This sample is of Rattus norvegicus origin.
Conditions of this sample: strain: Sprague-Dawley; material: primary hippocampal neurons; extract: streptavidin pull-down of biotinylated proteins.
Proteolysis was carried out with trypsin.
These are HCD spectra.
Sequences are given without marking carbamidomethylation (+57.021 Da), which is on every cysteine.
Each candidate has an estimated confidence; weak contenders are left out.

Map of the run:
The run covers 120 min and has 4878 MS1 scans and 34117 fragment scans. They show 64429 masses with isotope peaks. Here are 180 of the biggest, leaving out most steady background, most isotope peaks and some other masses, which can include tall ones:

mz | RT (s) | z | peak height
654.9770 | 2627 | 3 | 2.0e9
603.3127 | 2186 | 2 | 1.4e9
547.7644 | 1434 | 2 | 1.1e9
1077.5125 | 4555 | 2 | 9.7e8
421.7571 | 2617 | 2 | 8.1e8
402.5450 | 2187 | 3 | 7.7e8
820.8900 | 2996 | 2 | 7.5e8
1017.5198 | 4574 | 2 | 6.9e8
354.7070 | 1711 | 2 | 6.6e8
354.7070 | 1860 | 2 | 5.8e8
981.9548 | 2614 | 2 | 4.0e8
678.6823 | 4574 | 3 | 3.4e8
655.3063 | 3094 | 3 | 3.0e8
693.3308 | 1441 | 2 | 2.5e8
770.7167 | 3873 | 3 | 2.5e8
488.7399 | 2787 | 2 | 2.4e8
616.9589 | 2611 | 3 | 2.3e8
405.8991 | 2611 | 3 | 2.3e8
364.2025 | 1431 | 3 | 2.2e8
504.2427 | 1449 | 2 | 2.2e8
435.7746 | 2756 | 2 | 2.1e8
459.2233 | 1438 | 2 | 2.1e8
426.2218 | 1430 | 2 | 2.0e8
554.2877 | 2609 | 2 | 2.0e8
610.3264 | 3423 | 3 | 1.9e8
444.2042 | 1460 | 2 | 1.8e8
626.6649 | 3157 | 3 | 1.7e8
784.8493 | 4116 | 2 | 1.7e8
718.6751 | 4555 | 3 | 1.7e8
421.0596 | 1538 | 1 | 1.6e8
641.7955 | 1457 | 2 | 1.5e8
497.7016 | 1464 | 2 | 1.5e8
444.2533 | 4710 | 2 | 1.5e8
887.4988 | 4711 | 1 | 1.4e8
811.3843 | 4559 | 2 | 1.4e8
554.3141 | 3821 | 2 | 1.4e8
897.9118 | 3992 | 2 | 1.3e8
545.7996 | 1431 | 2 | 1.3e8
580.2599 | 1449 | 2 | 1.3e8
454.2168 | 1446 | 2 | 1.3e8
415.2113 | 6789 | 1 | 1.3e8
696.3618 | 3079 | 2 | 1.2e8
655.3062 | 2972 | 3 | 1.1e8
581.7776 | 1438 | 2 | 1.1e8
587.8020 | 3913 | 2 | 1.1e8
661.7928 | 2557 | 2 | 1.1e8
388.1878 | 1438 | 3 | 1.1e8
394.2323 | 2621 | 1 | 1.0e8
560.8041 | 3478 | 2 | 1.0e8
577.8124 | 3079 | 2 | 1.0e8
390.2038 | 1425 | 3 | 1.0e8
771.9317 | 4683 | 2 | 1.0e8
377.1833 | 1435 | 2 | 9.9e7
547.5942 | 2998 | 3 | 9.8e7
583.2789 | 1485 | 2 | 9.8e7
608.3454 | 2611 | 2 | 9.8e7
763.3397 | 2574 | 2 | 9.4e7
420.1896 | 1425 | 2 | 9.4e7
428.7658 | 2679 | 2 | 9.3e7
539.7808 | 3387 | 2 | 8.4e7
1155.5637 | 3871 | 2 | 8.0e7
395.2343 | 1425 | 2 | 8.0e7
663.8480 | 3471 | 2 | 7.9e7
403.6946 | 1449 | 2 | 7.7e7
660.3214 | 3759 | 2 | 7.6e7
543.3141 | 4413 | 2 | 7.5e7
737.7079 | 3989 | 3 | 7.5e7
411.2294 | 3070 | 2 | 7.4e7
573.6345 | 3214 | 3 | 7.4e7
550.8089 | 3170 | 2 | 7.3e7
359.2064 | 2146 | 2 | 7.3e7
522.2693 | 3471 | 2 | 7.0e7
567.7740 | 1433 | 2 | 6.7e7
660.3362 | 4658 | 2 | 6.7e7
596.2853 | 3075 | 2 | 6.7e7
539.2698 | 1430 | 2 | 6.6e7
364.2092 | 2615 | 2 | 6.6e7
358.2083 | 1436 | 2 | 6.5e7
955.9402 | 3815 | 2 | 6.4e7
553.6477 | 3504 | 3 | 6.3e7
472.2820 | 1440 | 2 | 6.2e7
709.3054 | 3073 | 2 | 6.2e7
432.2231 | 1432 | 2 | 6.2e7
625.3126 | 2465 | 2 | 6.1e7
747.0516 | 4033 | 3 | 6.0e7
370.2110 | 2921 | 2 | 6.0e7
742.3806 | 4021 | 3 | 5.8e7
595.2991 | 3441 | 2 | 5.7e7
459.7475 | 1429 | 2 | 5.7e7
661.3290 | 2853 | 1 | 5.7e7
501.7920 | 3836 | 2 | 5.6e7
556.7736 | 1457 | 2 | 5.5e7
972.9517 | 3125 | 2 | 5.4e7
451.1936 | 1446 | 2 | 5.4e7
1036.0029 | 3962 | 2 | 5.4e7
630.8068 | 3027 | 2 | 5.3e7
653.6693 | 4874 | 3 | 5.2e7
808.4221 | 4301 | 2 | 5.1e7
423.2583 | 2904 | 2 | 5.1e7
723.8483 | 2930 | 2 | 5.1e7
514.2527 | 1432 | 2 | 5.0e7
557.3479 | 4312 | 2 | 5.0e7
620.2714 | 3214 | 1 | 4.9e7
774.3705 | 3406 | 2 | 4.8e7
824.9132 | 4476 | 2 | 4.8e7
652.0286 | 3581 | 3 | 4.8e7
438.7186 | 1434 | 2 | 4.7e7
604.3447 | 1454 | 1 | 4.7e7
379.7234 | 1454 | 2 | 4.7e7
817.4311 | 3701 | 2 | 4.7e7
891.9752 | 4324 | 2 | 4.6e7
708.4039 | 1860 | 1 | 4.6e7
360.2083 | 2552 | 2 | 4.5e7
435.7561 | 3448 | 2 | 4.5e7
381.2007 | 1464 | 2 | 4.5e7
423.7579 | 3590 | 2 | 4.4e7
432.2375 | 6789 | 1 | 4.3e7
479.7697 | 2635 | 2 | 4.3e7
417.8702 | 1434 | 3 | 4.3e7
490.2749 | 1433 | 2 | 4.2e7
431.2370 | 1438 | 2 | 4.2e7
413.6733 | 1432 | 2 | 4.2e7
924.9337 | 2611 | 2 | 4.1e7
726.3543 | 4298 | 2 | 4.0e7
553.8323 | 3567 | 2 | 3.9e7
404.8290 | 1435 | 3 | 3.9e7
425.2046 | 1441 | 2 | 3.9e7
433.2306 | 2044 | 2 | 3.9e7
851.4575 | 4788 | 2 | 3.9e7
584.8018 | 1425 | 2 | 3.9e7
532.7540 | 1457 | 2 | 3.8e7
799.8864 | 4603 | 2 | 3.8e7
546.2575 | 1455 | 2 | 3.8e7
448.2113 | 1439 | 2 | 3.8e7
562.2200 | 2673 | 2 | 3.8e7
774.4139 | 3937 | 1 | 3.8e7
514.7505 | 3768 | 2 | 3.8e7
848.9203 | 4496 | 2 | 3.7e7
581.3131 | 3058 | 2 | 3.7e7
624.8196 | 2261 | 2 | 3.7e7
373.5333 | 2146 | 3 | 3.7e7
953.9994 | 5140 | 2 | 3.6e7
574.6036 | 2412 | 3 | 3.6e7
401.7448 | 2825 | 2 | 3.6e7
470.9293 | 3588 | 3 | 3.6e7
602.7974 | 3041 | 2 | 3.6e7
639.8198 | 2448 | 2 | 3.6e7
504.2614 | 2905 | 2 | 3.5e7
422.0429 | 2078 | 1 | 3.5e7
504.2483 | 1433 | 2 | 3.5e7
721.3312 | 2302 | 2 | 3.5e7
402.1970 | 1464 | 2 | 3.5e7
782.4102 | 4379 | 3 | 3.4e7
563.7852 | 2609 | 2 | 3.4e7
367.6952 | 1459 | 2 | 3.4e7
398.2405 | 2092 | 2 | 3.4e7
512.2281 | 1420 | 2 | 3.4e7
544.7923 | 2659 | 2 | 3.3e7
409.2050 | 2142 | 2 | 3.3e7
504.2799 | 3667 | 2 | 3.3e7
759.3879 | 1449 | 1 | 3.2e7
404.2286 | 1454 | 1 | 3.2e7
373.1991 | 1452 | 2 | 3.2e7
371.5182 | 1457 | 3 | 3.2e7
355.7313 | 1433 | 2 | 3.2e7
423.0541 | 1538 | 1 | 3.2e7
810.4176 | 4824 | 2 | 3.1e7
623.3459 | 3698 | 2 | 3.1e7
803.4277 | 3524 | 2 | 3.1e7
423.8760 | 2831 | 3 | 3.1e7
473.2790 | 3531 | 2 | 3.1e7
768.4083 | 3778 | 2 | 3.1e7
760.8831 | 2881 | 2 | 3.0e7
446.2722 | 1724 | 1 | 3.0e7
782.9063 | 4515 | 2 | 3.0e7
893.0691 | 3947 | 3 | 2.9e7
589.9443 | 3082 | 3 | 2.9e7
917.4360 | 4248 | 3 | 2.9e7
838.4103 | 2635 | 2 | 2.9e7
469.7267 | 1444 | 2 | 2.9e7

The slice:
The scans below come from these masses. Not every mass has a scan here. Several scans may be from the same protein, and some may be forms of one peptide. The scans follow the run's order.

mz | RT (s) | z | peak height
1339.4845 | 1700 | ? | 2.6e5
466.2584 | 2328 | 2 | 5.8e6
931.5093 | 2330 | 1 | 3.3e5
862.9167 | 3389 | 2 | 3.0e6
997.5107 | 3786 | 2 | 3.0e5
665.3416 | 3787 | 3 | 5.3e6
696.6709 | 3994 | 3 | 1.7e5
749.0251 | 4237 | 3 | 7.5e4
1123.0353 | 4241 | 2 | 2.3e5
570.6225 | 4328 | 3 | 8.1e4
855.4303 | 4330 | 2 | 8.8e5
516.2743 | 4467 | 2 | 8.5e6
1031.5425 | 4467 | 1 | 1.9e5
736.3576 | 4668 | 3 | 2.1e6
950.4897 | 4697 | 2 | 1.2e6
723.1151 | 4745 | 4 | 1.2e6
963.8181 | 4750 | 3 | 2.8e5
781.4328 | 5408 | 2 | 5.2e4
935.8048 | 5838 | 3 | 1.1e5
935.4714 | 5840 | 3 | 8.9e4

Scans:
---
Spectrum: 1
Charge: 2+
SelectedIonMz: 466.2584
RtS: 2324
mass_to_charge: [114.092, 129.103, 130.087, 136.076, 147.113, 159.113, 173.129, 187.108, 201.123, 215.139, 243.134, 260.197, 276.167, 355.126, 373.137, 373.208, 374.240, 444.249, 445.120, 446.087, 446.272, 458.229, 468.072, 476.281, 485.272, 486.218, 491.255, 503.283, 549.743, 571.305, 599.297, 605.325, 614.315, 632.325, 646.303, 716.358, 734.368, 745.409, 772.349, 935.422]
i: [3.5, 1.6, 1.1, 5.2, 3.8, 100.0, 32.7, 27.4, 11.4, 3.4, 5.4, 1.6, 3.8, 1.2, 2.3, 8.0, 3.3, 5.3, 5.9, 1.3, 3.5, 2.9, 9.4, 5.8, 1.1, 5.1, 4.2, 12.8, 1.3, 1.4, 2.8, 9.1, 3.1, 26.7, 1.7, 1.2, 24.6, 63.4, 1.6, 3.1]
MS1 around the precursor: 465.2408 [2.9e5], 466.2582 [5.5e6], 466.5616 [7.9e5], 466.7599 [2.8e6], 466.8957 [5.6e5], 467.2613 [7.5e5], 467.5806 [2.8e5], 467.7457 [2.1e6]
Top candidate: SVIEENIK
ID confidence: 99%
Lower-ranked matches: none
Labelled peaks: 129.10: y1-H2O, 130.09: y1-NH3, 147.11: y1, 159.11: a2, 187.11: b2, 215.14: internal IE-CO, 243.13: internal IE, 260.20: y2, 355.13: internal EEN-H2O, 373.14: internal EEN, 373.21: y6 2+, 374.24: y3, 485.27: y4-H2O, 486.22: internal IEEN, 503.28: y4, 614.32: y5-H2O, 632.33: y5, 745.41: y6

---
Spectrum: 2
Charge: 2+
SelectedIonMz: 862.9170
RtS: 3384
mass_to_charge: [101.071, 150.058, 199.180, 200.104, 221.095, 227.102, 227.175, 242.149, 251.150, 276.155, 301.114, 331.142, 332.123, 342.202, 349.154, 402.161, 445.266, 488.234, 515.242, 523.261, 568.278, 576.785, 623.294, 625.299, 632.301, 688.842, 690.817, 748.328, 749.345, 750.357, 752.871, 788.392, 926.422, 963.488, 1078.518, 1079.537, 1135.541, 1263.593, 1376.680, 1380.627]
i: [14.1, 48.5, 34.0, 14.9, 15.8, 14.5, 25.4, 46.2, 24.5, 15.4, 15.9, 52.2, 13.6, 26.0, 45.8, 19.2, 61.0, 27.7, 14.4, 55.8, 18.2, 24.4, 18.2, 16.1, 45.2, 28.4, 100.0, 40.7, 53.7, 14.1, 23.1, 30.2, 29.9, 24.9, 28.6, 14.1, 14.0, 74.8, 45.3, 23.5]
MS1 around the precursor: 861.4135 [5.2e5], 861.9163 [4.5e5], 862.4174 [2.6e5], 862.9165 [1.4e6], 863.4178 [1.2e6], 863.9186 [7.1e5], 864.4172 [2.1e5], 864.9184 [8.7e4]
Top candidate: IHSANPELTDGQIQAM
ID confidence: 99%
Lower-ranked matches: none
Labelled peaks: 101.07: imm Q, 150.06: y1, 200.10: internal QA, 221.10: y2, 227.10: internal PE, 242.15: internal QI, 251.15: b2, 301.11: internal DGQ, 331.14: y3-H2O, 332.12: y3-NH3, 349.15: y3, 402.16: internal TDGQ, 523.26: b5, 623.29: b12-H2O 2+, 632.30: b12 2+, 688.84: b13 2+, 752.87: b14 2+, 788.39: b15 2+, 963.49: b9, 1078.52: b10, 1135.54: b11, 1263.59: b12, 1376.68: b13

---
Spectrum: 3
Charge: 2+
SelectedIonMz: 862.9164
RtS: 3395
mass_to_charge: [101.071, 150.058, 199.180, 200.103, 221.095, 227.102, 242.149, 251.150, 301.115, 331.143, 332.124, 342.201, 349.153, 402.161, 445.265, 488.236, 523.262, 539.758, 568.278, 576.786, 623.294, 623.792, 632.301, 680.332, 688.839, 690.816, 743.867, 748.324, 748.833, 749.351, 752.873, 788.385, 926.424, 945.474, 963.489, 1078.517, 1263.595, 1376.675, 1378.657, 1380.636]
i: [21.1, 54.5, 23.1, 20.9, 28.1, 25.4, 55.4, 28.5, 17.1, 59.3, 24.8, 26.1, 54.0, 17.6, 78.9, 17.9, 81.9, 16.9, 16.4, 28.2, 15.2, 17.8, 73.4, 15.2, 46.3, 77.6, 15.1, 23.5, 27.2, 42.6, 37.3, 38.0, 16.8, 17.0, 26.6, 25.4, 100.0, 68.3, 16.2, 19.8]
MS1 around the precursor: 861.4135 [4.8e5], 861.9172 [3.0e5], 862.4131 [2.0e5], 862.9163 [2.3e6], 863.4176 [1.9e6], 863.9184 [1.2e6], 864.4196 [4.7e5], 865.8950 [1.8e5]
The same precursor as scan 2 and at about the same time. The peaks in common include that scan's b12 2+, b13, b13 2+, b14 2+, b15 2+, y1, y2 and y3.
Top candidate: IHSANPELTDGQIQAM
ID confidence: 99%
Lower-ranked matches: none
Labelled peaks: 101.07: imm Q, 150.06: y1, 200.10: internal QA, 221.10: y2, 227.10: internal PE, 242.15: internal QI, 251.15: b2, 301.12: internal DGQ, 331.14: y3-H2O, 332.12: y3-NH3, 349.15: y3, 402.16: internal TDGQ, 523.26: b5, 539.76: b10 2+, 568.28: b11 2+, 623.29: b12-H2O 2+, 623.79: b12-NH3 2+, 632.30: b12 2+, 680.33: b13-NH3 2+, 688.84: b13 2+, 743.87: b14-H2O 2+, 749.35: b7, 752.87: b14 2+, 788.39: b15 2+, 945.47: b9-H2O, 963.49: b9, 1078.52: b10, 1263.60: b12, 1376.68: b13

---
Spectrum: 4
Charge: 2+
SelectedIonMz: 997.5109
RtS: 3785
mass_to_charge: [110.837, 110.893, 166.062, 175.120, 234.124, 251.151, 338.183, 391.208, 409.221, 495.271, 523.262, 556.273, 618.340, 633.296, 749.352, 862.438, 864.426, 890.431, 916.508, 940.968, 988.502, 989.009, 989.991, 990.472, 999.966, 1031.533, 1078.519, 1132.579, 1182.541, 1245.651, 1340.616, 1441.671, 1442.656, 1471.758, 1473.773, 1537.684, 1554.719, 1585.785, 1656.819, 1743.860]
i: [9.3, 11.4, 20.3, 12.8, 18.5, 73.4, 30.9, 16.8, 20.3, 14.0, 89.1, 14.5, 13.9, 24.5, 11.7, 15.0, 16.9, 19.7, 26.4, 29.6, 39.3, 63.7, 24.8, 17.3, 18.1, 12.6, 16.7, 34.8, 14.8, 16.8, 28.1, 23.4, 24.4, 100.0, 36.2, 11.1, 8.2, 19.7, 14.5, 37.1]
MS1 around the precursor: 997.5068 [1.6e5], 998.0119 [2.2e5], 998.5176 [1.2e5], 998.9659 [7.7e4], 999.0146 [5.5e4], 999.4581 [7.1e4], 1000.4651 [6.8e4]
Compared with scan 2, the neutral mass is about 269.19 Da heavier. Shared peaks include that scan's b2, b5 and b10. Shifted by that mass: scan 2's y3 to 618.34 (y5 here).
Top candidate: IHSANPELTDGQIQAMLR
ID confidence: 99%
Lower-ranked matches: none
Labelled peaks: 175.12: y1, 251.15: b2, 338.18: b3, 391.21: b4-H2O, 409.22: b4, 495.27: a5, 523.26: b5, 618.34: y5, 749.35: b7, 862.44: b8, 916.51: y8, 940.97: y17 2+, 988.50: parent-H2O 2+, 989.01: parent-NH3 2+, 1031.53: y9, 1078.52: b10, 1132.58: y10, 1245.65: y11, 1471.76: y13, 1585.79: y14, 1656.82: y15, 1743.86: y16

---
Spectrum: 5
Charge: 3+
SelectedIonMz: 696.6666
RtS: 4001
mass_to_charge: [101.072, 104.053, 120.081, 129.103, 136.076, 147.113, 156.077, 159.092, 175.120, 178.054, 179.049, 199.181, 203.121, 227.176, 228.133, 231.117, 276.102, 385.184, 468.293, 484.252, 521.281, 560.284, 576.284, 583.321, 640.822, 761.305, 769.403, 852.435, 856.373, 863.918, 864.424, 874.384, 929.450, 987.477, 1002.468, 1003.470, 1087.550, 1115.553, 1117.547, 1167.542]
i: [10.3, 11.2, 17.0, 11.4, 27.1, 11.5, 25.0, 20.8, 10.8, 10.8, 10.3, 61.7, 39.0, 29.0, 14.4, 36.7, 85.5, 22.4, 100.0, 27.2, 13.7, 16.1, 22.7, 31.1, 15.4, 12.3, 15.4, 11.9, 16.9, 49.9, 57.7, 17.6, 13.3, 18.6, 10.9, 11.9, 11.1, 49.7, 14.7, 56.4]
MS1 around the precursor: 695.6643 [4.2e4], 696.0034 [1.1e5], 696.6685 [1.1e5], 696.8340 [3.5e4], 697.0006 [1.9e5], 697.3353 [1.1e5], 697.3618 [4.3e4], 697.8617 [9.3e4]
Top candidate: MVMPGGIDVHTHFQMPYK
ID confidence: 60%
Lower-ranked matches: none
Labelled peaks: 101.07: imm Q, 104.05: imm M, 120.08: imm F, 129.10: y1-H2O, 136.08: imm Y, 147.11: y1, 203.12: a2, 231.12: b2, 576.28: y15 3+, 863.92: y15 2+, 864.42: y15 2+ isotope, 929.45: y16 2+

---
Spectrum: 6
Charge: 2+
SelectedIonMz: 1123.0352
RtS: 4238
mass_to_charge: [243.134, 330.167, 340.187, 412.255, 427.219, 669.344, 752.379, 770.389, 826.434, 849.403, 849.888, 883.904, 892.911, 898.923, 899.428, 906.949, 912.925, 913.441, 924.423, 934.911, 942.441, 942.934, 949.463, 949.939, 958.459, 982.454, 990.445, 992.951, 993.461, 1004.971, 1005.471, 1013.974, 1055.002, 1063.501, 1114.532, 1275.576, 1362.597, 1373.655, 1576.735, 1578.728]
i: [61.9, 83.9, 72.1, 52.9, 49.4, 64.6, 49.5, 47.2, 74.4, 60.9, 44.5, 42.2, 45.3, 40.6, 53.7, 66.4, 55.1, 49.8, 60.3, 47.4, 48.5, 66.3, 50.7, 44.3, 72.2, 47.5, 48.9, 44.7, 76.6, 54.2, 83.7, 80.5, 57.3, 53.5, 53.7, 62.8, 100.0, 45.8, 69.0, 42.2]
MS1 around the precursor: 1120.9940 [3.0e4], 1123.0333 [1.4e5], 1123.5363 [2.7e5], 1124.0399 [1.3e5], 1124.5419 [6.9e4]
Top candidate: IESPLETLSAQNHSASMTEVT
ID confidence: 99%
Lower-ranked matches: none
Labelled peaks: 243.13: b2, 330.17: b3, 340.19: internal PLE, 427.22: b4, 669.34: b6, 752.38: b7-H2O, 770.39: b7, 898.92: b17 2+, 899.43: b17 2+ isotope, 949.46: b18 2+, 949.94: y18-NH3 2+, 958.46: y18 2+, 992.95: y19-H2O 2+, 993.46: y19-NH3 2+, 1004.97: b19-H2O 2+, 1005.47: b19-NH3 2+, 1013.97: b19 2+, 1055.00: b20-NH3 2+, 1063.50: b20 2+, 1114.53: parent-NH3 2+, 1275.58: y12, 1362.60: y13, 1576.74: y15

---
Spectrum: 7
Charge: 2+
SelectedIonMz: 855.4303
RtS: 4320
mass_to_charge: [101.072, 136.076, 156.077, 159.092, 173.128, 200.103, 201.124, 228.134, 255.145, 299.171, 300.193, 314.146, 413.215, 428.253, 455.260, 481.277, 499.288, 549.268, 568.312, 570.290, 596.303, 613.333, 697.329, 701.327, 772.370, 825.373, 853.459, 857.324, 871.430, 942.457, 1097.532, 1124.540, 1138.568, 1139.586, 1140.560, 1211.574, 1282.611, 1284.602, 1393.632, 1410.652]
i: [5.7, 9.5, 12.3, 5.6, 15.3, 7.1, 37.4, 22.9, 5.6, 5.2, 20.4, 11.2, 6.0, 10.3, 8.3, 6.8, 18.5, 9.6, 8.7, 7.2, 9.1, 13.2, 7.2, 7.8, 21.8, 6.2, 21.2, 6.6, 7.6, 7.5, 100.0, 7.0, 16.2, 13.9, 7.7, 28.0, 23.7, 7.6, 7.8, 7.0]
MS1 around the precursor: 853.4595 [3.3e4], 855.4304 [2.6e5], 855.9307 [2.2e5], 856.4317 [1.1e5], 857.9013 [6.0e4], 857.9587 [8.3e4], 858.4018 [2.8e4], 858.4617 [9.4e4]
Top candidate: SLVQANPEVAMDSIVH
ID confidence: 99%
Lower-ranked matches: none
Labelled peaks: 101.07: imm Q, 156.08: y1, 173.13: a2, 200.10: internal QA, 201.12: b2, 228.13: internal VQ, 255.15: y2, 299.17: internal VQA, 300.19: b3, 314.15: internal QAN, 413.22: internal VQAN, 428.25: b4, 455.26: y4, 481.28: b5-H2O, 499.29: b5, 549.27: y10 2+, 570.29: y5, 596.30: b6-NH3, 613.33: b6, 697.33: y13-NH3 2+, 701.33: y6, 772.37: y7, 871.43: y8, 1097.53: y10, 1140.56: b11, 1211.57: y11, 1282.61: y12, 1393.63: y13-NH3, 1410.65: y13

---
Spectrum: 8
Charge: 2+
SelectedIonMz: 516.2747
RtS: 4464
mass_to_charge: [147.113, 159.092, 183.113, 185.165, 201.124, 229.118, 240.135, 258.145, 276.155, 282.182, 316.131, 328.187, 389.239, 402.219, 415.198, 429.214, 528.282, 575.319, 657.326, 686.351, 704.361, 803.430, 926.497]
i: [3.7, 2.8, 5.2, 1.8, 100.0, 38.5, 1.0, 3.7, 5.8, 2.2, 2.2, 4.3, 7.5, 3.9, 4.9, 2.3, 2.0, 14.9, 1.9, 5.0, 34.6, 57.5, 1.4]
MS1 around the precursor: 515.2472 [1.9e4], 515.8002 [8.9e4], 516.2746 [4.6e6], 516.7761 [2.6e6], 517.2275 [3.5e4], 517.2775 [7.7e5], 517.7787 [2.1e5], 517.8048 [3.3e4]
Top candidate: DLVEWLEK
ID confidence: 99%
Lower-ranked matches: none
Labelled peaks: 147.11: y1, 159.09: imm W, 201.12: a2, 229.12: b2, 258.15: y2-H2O, 276.16: y2, 316.13: internal EW, 328.19: b3, 389.24: y3, 402.22: y6 2+, 415.20: internal VEW, 429.21: internal EWL, 528.28: internal LVEW, 575.32: y4, 686.35: y5-H2O, 704.36: y5, 803.43: y6

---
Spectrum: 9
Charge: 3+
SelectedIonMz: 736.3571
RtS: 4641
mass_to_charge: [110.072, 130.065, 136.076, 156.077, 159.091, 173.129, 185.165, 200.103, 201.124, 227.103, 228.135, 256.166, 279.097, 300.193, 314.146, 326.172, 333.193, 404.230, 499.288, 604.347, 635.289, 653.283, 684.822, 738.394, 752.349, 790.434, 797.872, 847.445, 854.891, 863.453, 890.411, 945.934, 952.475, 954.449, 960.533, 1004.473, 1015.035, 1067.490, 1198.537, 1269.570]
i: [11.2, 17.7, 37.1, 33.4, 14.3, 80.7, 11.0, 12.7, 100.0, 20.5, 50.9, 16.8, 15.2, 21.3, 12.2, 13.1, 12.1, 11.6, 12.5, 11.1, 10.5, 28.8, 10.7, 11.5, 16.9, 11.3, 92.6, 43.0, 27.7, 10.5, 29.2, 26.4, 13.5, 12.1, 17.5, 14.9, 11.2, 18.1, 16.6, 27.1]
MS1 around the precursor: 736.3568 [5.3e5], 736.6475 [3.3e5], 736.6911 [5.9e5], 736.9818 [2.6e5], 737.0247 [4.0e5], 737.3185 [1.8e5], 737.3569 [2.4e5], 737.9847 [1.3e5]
Relative to scan 7, the neutral mass is about 497.20 Da heavier. Shared peaks include that scan's b2, b3, b5 and y1. Shifted by that mass: that scan's y2 to 752.35 (y6 here), y4 to 952.48 (y8 here), y5 to 1067.49 (y9 here), y6 to 1198.54 (y10 here), y7 to 1269.57 (y11 here).
Top candidate: SLVQANPEVAMDSIVHMTQH
ID confidence: 99%
Lower-ranked matches: none
Labelled peaks: 110.07: imm H, 156.08: y1, 173.13: a2, 200.10: internal QA, 201.12: b2, 227.10: internal PE, 228.14: internal VQ, 300.19: b3, 314.15: internal QAN, 326.17: internal PEV, 499.29: b5, 635.29: y11 2+, 653.28: y5, 684.82: y12 2+, 752.35: y6, 797.87: y14 2+, 854.89: y15 2+, 890.41: y16 2+, 945.93: y17-NH3 2+, 952.48: y8, 954.45: y17 2+, 1067.49: y9, 1198.54: y10, 1269.57: y11

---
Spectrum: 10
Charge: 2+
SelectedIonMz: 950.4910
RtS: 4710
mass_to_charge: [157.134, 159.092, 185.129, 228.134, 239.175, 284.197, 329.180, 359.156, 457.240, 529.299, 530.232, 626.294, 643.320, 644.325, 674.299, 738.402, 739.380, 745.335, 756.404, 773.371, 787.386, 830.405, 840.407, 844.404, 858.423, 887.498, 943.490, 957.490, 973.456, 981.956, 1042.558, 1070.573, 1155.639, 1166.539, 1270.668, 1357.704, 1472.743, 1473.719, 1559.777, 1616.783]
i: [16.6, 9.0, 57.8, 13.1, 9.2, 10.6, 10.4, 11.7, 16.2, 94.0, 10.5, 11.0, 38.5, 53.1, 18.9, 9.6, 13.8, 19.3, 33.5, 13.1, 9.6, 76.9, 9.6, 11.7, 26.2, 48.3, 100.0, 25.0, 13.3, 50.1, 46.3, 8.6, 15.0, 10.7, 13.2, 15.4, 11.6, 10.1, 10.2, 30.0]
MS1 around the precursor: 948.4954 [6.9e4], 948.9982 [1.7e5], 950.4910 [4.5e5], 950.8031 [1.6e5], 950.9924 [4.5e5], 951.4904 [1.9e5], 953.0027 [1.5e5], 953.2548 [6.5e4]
Top candidate: IAVGSDSDLVIWDPDAVK
ID confidence: 99%
Lower-ranked matches: none
Labelled peaks: 157.13: a2, 159.09: imm W, 185.13: b2, 228.13: internal AVG, 284.20: b3, 359.16: internal VGSD, 529.30: y5, 644.33: y6, 745.34: b8, 830.41: y7, 840.41: b9-H2O, 858.42: b9, 943.49: y8, 957.49: b10, 1042.56: y9, 1070.57: b11, 1155.64: y10, 1270.67: y11, 1357.70: y12, 1616.78: y15

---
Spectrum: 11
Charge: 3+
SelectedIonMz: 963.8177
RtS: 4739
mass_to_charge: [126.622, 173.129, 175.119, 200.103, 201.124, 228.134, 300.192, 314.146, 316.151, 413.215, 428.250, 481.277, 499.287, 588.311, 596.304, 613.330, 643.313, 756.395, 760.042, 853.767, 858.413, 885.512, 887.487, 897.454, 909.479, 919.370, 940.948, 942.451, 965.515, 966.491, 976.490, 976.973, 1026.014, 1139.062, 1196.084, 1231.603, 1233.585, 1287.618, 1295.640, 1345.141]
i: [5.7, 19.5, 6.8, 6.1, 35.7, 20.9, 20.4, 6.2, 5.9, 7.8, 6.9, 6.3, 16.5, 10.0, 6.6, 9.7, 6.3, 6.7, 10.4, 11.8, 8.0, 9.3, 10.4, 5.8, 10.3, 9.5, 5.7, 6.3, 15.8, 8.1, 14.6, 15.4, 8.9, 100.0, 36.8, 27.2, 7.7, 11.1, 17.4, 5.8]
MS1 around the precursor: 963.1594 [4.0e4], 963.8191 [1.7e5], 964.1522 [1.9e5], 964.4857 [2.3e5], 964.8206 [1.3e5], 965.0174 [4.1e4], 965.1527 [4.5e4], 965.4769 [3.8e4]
Compared with scan 9, this peptide measures about 682.38 Da heavier. Shared peaks include that scan's b2, b3 and b5. Shifted by that mass, divided by the ion's charge: that scan's y12 2+ to 1026.01 (y18 2+ here), y14 2+ to 1139.06 (y20 2+ here), y15 2+ to 1196.08 (y21 2+ here), y16 2+ to 1231.60 (y22 2+ here), y17 2+ to 1295.64 (y23 2+ here).
Top candidate: SLVQANPEVAMDSIVHMTQHISPTQR
ID confidence: 90%
Lower-ranked matches: none
Labelled peaks: 173.13: a2, 175.12: y1, 200.10: internal QA, 201.12: b2, 228.13: internal VQ, 300.19: b3, 314.15: internal QAN, 316.15: internal DSI, 413.22: internal VQAN, 428.25: b4, 481.28: b5-H2O, 499.29: b5, 588.31: y5, 596.30: b6-NH3, 613.33: b6, 1026.01: y18 2+, 1139.06: y20 2+, 1196.08: y21 2+, 1231.60: y22 2+, 1295.64: y23 2+

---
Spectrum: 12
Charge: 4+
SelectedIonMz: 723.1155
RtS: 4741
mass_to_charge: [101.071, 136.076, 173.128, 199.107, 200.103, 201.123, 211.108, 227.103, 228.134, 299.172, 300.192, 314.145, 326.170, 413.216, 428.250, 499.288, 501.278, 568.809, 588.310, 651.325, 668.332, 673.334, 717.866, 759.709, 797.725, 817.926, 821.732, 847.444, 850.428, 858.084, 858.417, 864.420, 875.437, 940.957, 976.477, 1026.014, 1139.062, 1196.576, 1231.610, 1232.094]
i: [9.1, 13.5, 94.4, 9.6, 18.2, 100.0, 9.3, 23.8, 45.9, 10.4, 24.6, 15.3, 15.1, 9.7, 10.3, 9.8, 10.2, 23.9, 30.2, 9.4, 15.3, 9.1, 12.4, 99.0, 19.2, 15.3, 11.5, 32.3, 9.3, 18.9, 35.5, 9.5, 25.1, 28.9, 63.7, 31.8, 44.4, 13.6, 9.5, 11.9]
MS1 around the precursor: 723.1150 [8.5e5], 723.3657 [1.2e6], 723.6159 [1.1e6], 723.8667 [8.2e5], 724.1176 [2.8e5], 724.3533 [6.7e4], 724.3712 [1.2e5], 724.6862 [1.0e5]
Same neutral mass as scan 11, in a different charge state and at about the same time. Shared peaks include that scan's b2, b3, b4, b5, y5, y18 2+, y20 2+ and y22 2+.
Top candidate: SLVQANPEVAMDSIVHMTQHISPTQR
ID confidence: 99%
Lower-ranked matches: none
Labelled peaks: 101.07: imm Q, 173.13: a2, 199.11: internal PT, 200.10: internal QA, 201.12: b2, 227.10: internal PE, 228.13: internal VQ, 299.17: internal VQA, 300.19: b3, 314.15: internal QAN, 326.17: internal PEV, 413.22: internal VQAN, 428.25: b4, 499.29: b5, 501.28: y4, 588.31: y5, 651.33: y17 3+, 668.33: y11 2+, 717.87: y12 2+, 759.71: y20 3+, 797.73: y21 3+, 817.93: y14 2+, 875.44: y15 2+, 940.96: y16 2+, 976.48: y17 2+, 1026.01: y18 2+, 1139.06: y20 2+, 1231.61: y22 2+

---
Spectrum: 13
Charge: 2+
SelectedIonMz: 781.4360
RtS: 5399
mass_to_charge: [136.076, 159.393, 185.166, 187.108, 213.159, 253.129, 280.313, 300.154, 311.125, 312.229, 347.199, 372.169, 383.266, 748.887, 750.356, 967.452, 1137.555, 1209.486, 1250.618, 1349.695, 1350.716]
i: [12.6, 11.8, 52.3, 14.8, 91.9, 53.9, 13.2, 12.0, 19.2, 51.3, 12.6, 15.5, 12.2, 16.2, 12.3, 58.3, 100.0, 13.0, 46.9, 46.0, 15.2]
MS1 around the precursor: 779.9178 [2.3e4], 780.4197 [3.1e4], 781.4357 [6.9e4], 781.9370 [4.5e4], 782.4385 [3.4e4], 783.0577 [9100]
Top candidate: IVVLGIWDYIENK
ID confidence: 90%
Lower-ranked matches: none
Labelled peaks: 136.08: imm Y, 185.17: a2, 213.16: b2, 312.23: b3, 383.27: internal VLGI, 967.45: y7, 1137.56: y9, 1250.62: y10, 1349.70: y11

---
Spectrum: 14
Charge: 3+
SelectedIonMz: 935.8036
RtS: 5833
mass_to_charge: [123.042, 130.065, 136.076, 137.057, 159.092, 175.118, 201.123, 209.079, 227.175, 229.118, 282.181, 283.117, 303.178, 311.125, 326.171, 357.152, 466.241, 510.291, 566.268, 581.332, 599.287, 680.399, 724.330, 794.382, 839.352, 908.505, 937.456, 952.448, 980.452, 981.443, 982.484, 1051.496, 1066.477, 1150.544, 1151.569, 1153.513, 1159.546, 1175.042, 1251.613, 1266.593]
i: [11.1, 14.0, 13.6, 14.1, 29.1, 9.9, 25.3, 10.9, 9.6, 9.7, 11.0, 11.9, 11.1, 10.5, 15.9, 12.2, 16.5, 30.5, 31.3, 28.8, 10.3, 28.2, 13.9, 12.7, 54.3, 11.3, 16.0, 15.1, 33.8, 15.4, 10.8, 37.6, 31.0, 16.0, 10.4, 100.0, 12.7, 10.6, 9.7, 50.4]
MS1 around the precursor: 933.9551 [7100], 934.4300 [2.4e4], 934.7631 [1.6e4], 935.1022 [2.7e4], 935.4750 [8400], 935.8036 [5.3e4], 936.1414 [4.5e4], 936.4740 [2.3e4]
Top candidate: DLPLAAVDLSTGGSQLLSNLDEEYQR picked at isotope +1
ID confidence: 99%
Lower-ranked matches: none
Labelled peaks: 136.08: imm Y, 175.12: y1, 201.12: a2, 227.18: internal LL, 229.12: b2, 282.18: internal PLA, 303.18: y2, 326.17: b3, 466.24: y3, 510.29: b5, 581.33: b6, 680.40: b7, 724.33: y5, 839.35: y6, 908.51: b9, 952.45: y7, 1066.48: y8, 1153.51: y9, 1266.59: y10

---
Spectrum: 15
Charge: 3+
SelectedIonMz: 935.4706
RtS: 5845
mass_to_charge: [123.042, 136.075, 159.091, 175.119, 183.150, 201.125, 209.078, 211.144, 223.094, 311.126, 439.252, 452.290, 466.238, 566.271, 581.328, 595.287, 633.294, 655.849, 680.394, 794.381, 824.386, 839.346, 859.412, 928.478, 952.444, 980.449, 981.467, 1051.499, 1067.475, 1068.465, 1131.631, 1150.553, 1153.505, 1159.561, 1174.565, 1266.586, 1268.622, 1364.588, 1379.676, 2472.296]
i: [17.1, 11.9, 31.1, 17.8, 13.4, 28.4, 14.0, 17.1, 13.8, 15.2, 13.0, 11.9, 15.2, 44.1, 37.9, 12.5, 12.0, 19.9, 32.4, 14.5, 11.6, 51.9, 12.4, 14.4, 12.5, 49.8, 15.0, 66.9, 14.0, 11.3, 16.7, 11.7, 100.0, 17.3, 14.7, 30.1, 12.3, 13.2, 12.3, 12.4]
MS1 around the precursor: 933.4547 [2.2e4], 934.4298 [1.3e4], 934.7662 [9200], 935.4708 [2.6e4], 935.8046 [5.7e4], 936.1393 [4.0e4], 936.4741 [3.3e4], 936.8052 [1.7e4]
Top candidate: DLPLAAVDLSTGGSQLLSNLDEEYQR
ID confidence: 90%
Lower-ranked matches: none
Labelled peaks: 136.08: imm Y, 175.12: y1, 183.15: internal LP-CO, 201.13: a2, 211.14: internal LP, 439.25: b4, 466.24: y3, 581.33: b6, 595.29: y4, 680.39: b7, 839.35: y6, 952.44: y7, 1153.51: y9, 1174.57: y22-H2O 2+, 1266.59: y10, 1379.68: y11

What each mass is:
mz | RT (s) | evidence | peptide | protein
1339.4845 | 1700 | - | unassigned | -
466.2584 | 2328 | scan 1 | SVIEENIK | Acaca
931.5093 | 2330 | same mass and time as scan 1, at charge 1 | SVIEENIK | Acaca
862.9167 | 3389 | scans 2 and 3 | IHSANPELTDGQIQAM | Acaca
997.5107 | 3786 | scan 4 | IHSANPELTDGQIQAMLR | Acaca
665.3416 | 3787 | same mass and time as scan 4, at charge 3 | IHSANPELTDGQIQAMLR | Acaca
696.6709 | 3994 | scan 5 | MVMPGGIDVHTHFQMPYK (uncertain) | Dpysl3, if the peptide is right
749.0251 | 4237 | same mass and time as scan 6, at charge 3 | IESPLETLSAQNHSASMTEVT | Plppr1
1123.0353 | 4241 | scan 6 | IESPLETLSAQNHSASMTEVT | Plppr1
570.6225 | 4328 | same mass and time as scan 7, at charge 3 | SLVQANPEVAMDSIVH | Acaca
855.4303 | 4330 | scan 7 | SLVQANPEVAMDSIVH | Acaca
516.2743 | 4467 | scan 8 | DLVEWLEK | Acaca
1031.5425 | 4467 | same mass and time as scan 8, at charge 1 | DLVEWLEK | Acaca
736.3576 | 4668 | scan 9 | SLVQANPEVAMDSIVHMTQH | Acaca
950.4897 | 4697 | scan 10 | IAVGSDSDLVIWDPDAVK | Dpysl3
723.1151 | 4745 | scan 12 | SLVQANPEVAMDSIVHMTQHISPTQR | Acaca
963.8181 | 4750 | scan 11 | SLVQANPEVAMDSIVHMTQHISPTQR | Acaca
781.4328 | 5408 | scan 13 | IVVLGIWDYIENK | Tmem266
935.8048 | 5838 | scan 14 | DLPLAAVDLSTGGSQLLSNLDEEYQR picked at isotope +1 | Tmem266
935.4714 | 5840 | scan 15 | DLPLAAVDLSTGGSQLLSNLDEEYQR | Tmem266

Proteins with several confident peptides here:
- Scans 1, 2, 3, 4, 7, 8, 9, 11 and 12: 7 peptides of Acetyl-CoA carboxylase 1 (Acaca, P11497). These scans cover residues 2231-2248, 2268-2275, 2285-2292 and 2305-2330 of its 2345 residues.
- Scans 13, 14 and 15: 2 peptides of Transmembrane protein 266 (Tmem266, D3ZYW8). These scans cover residues 41-66 and 149-161 of its 529 residues.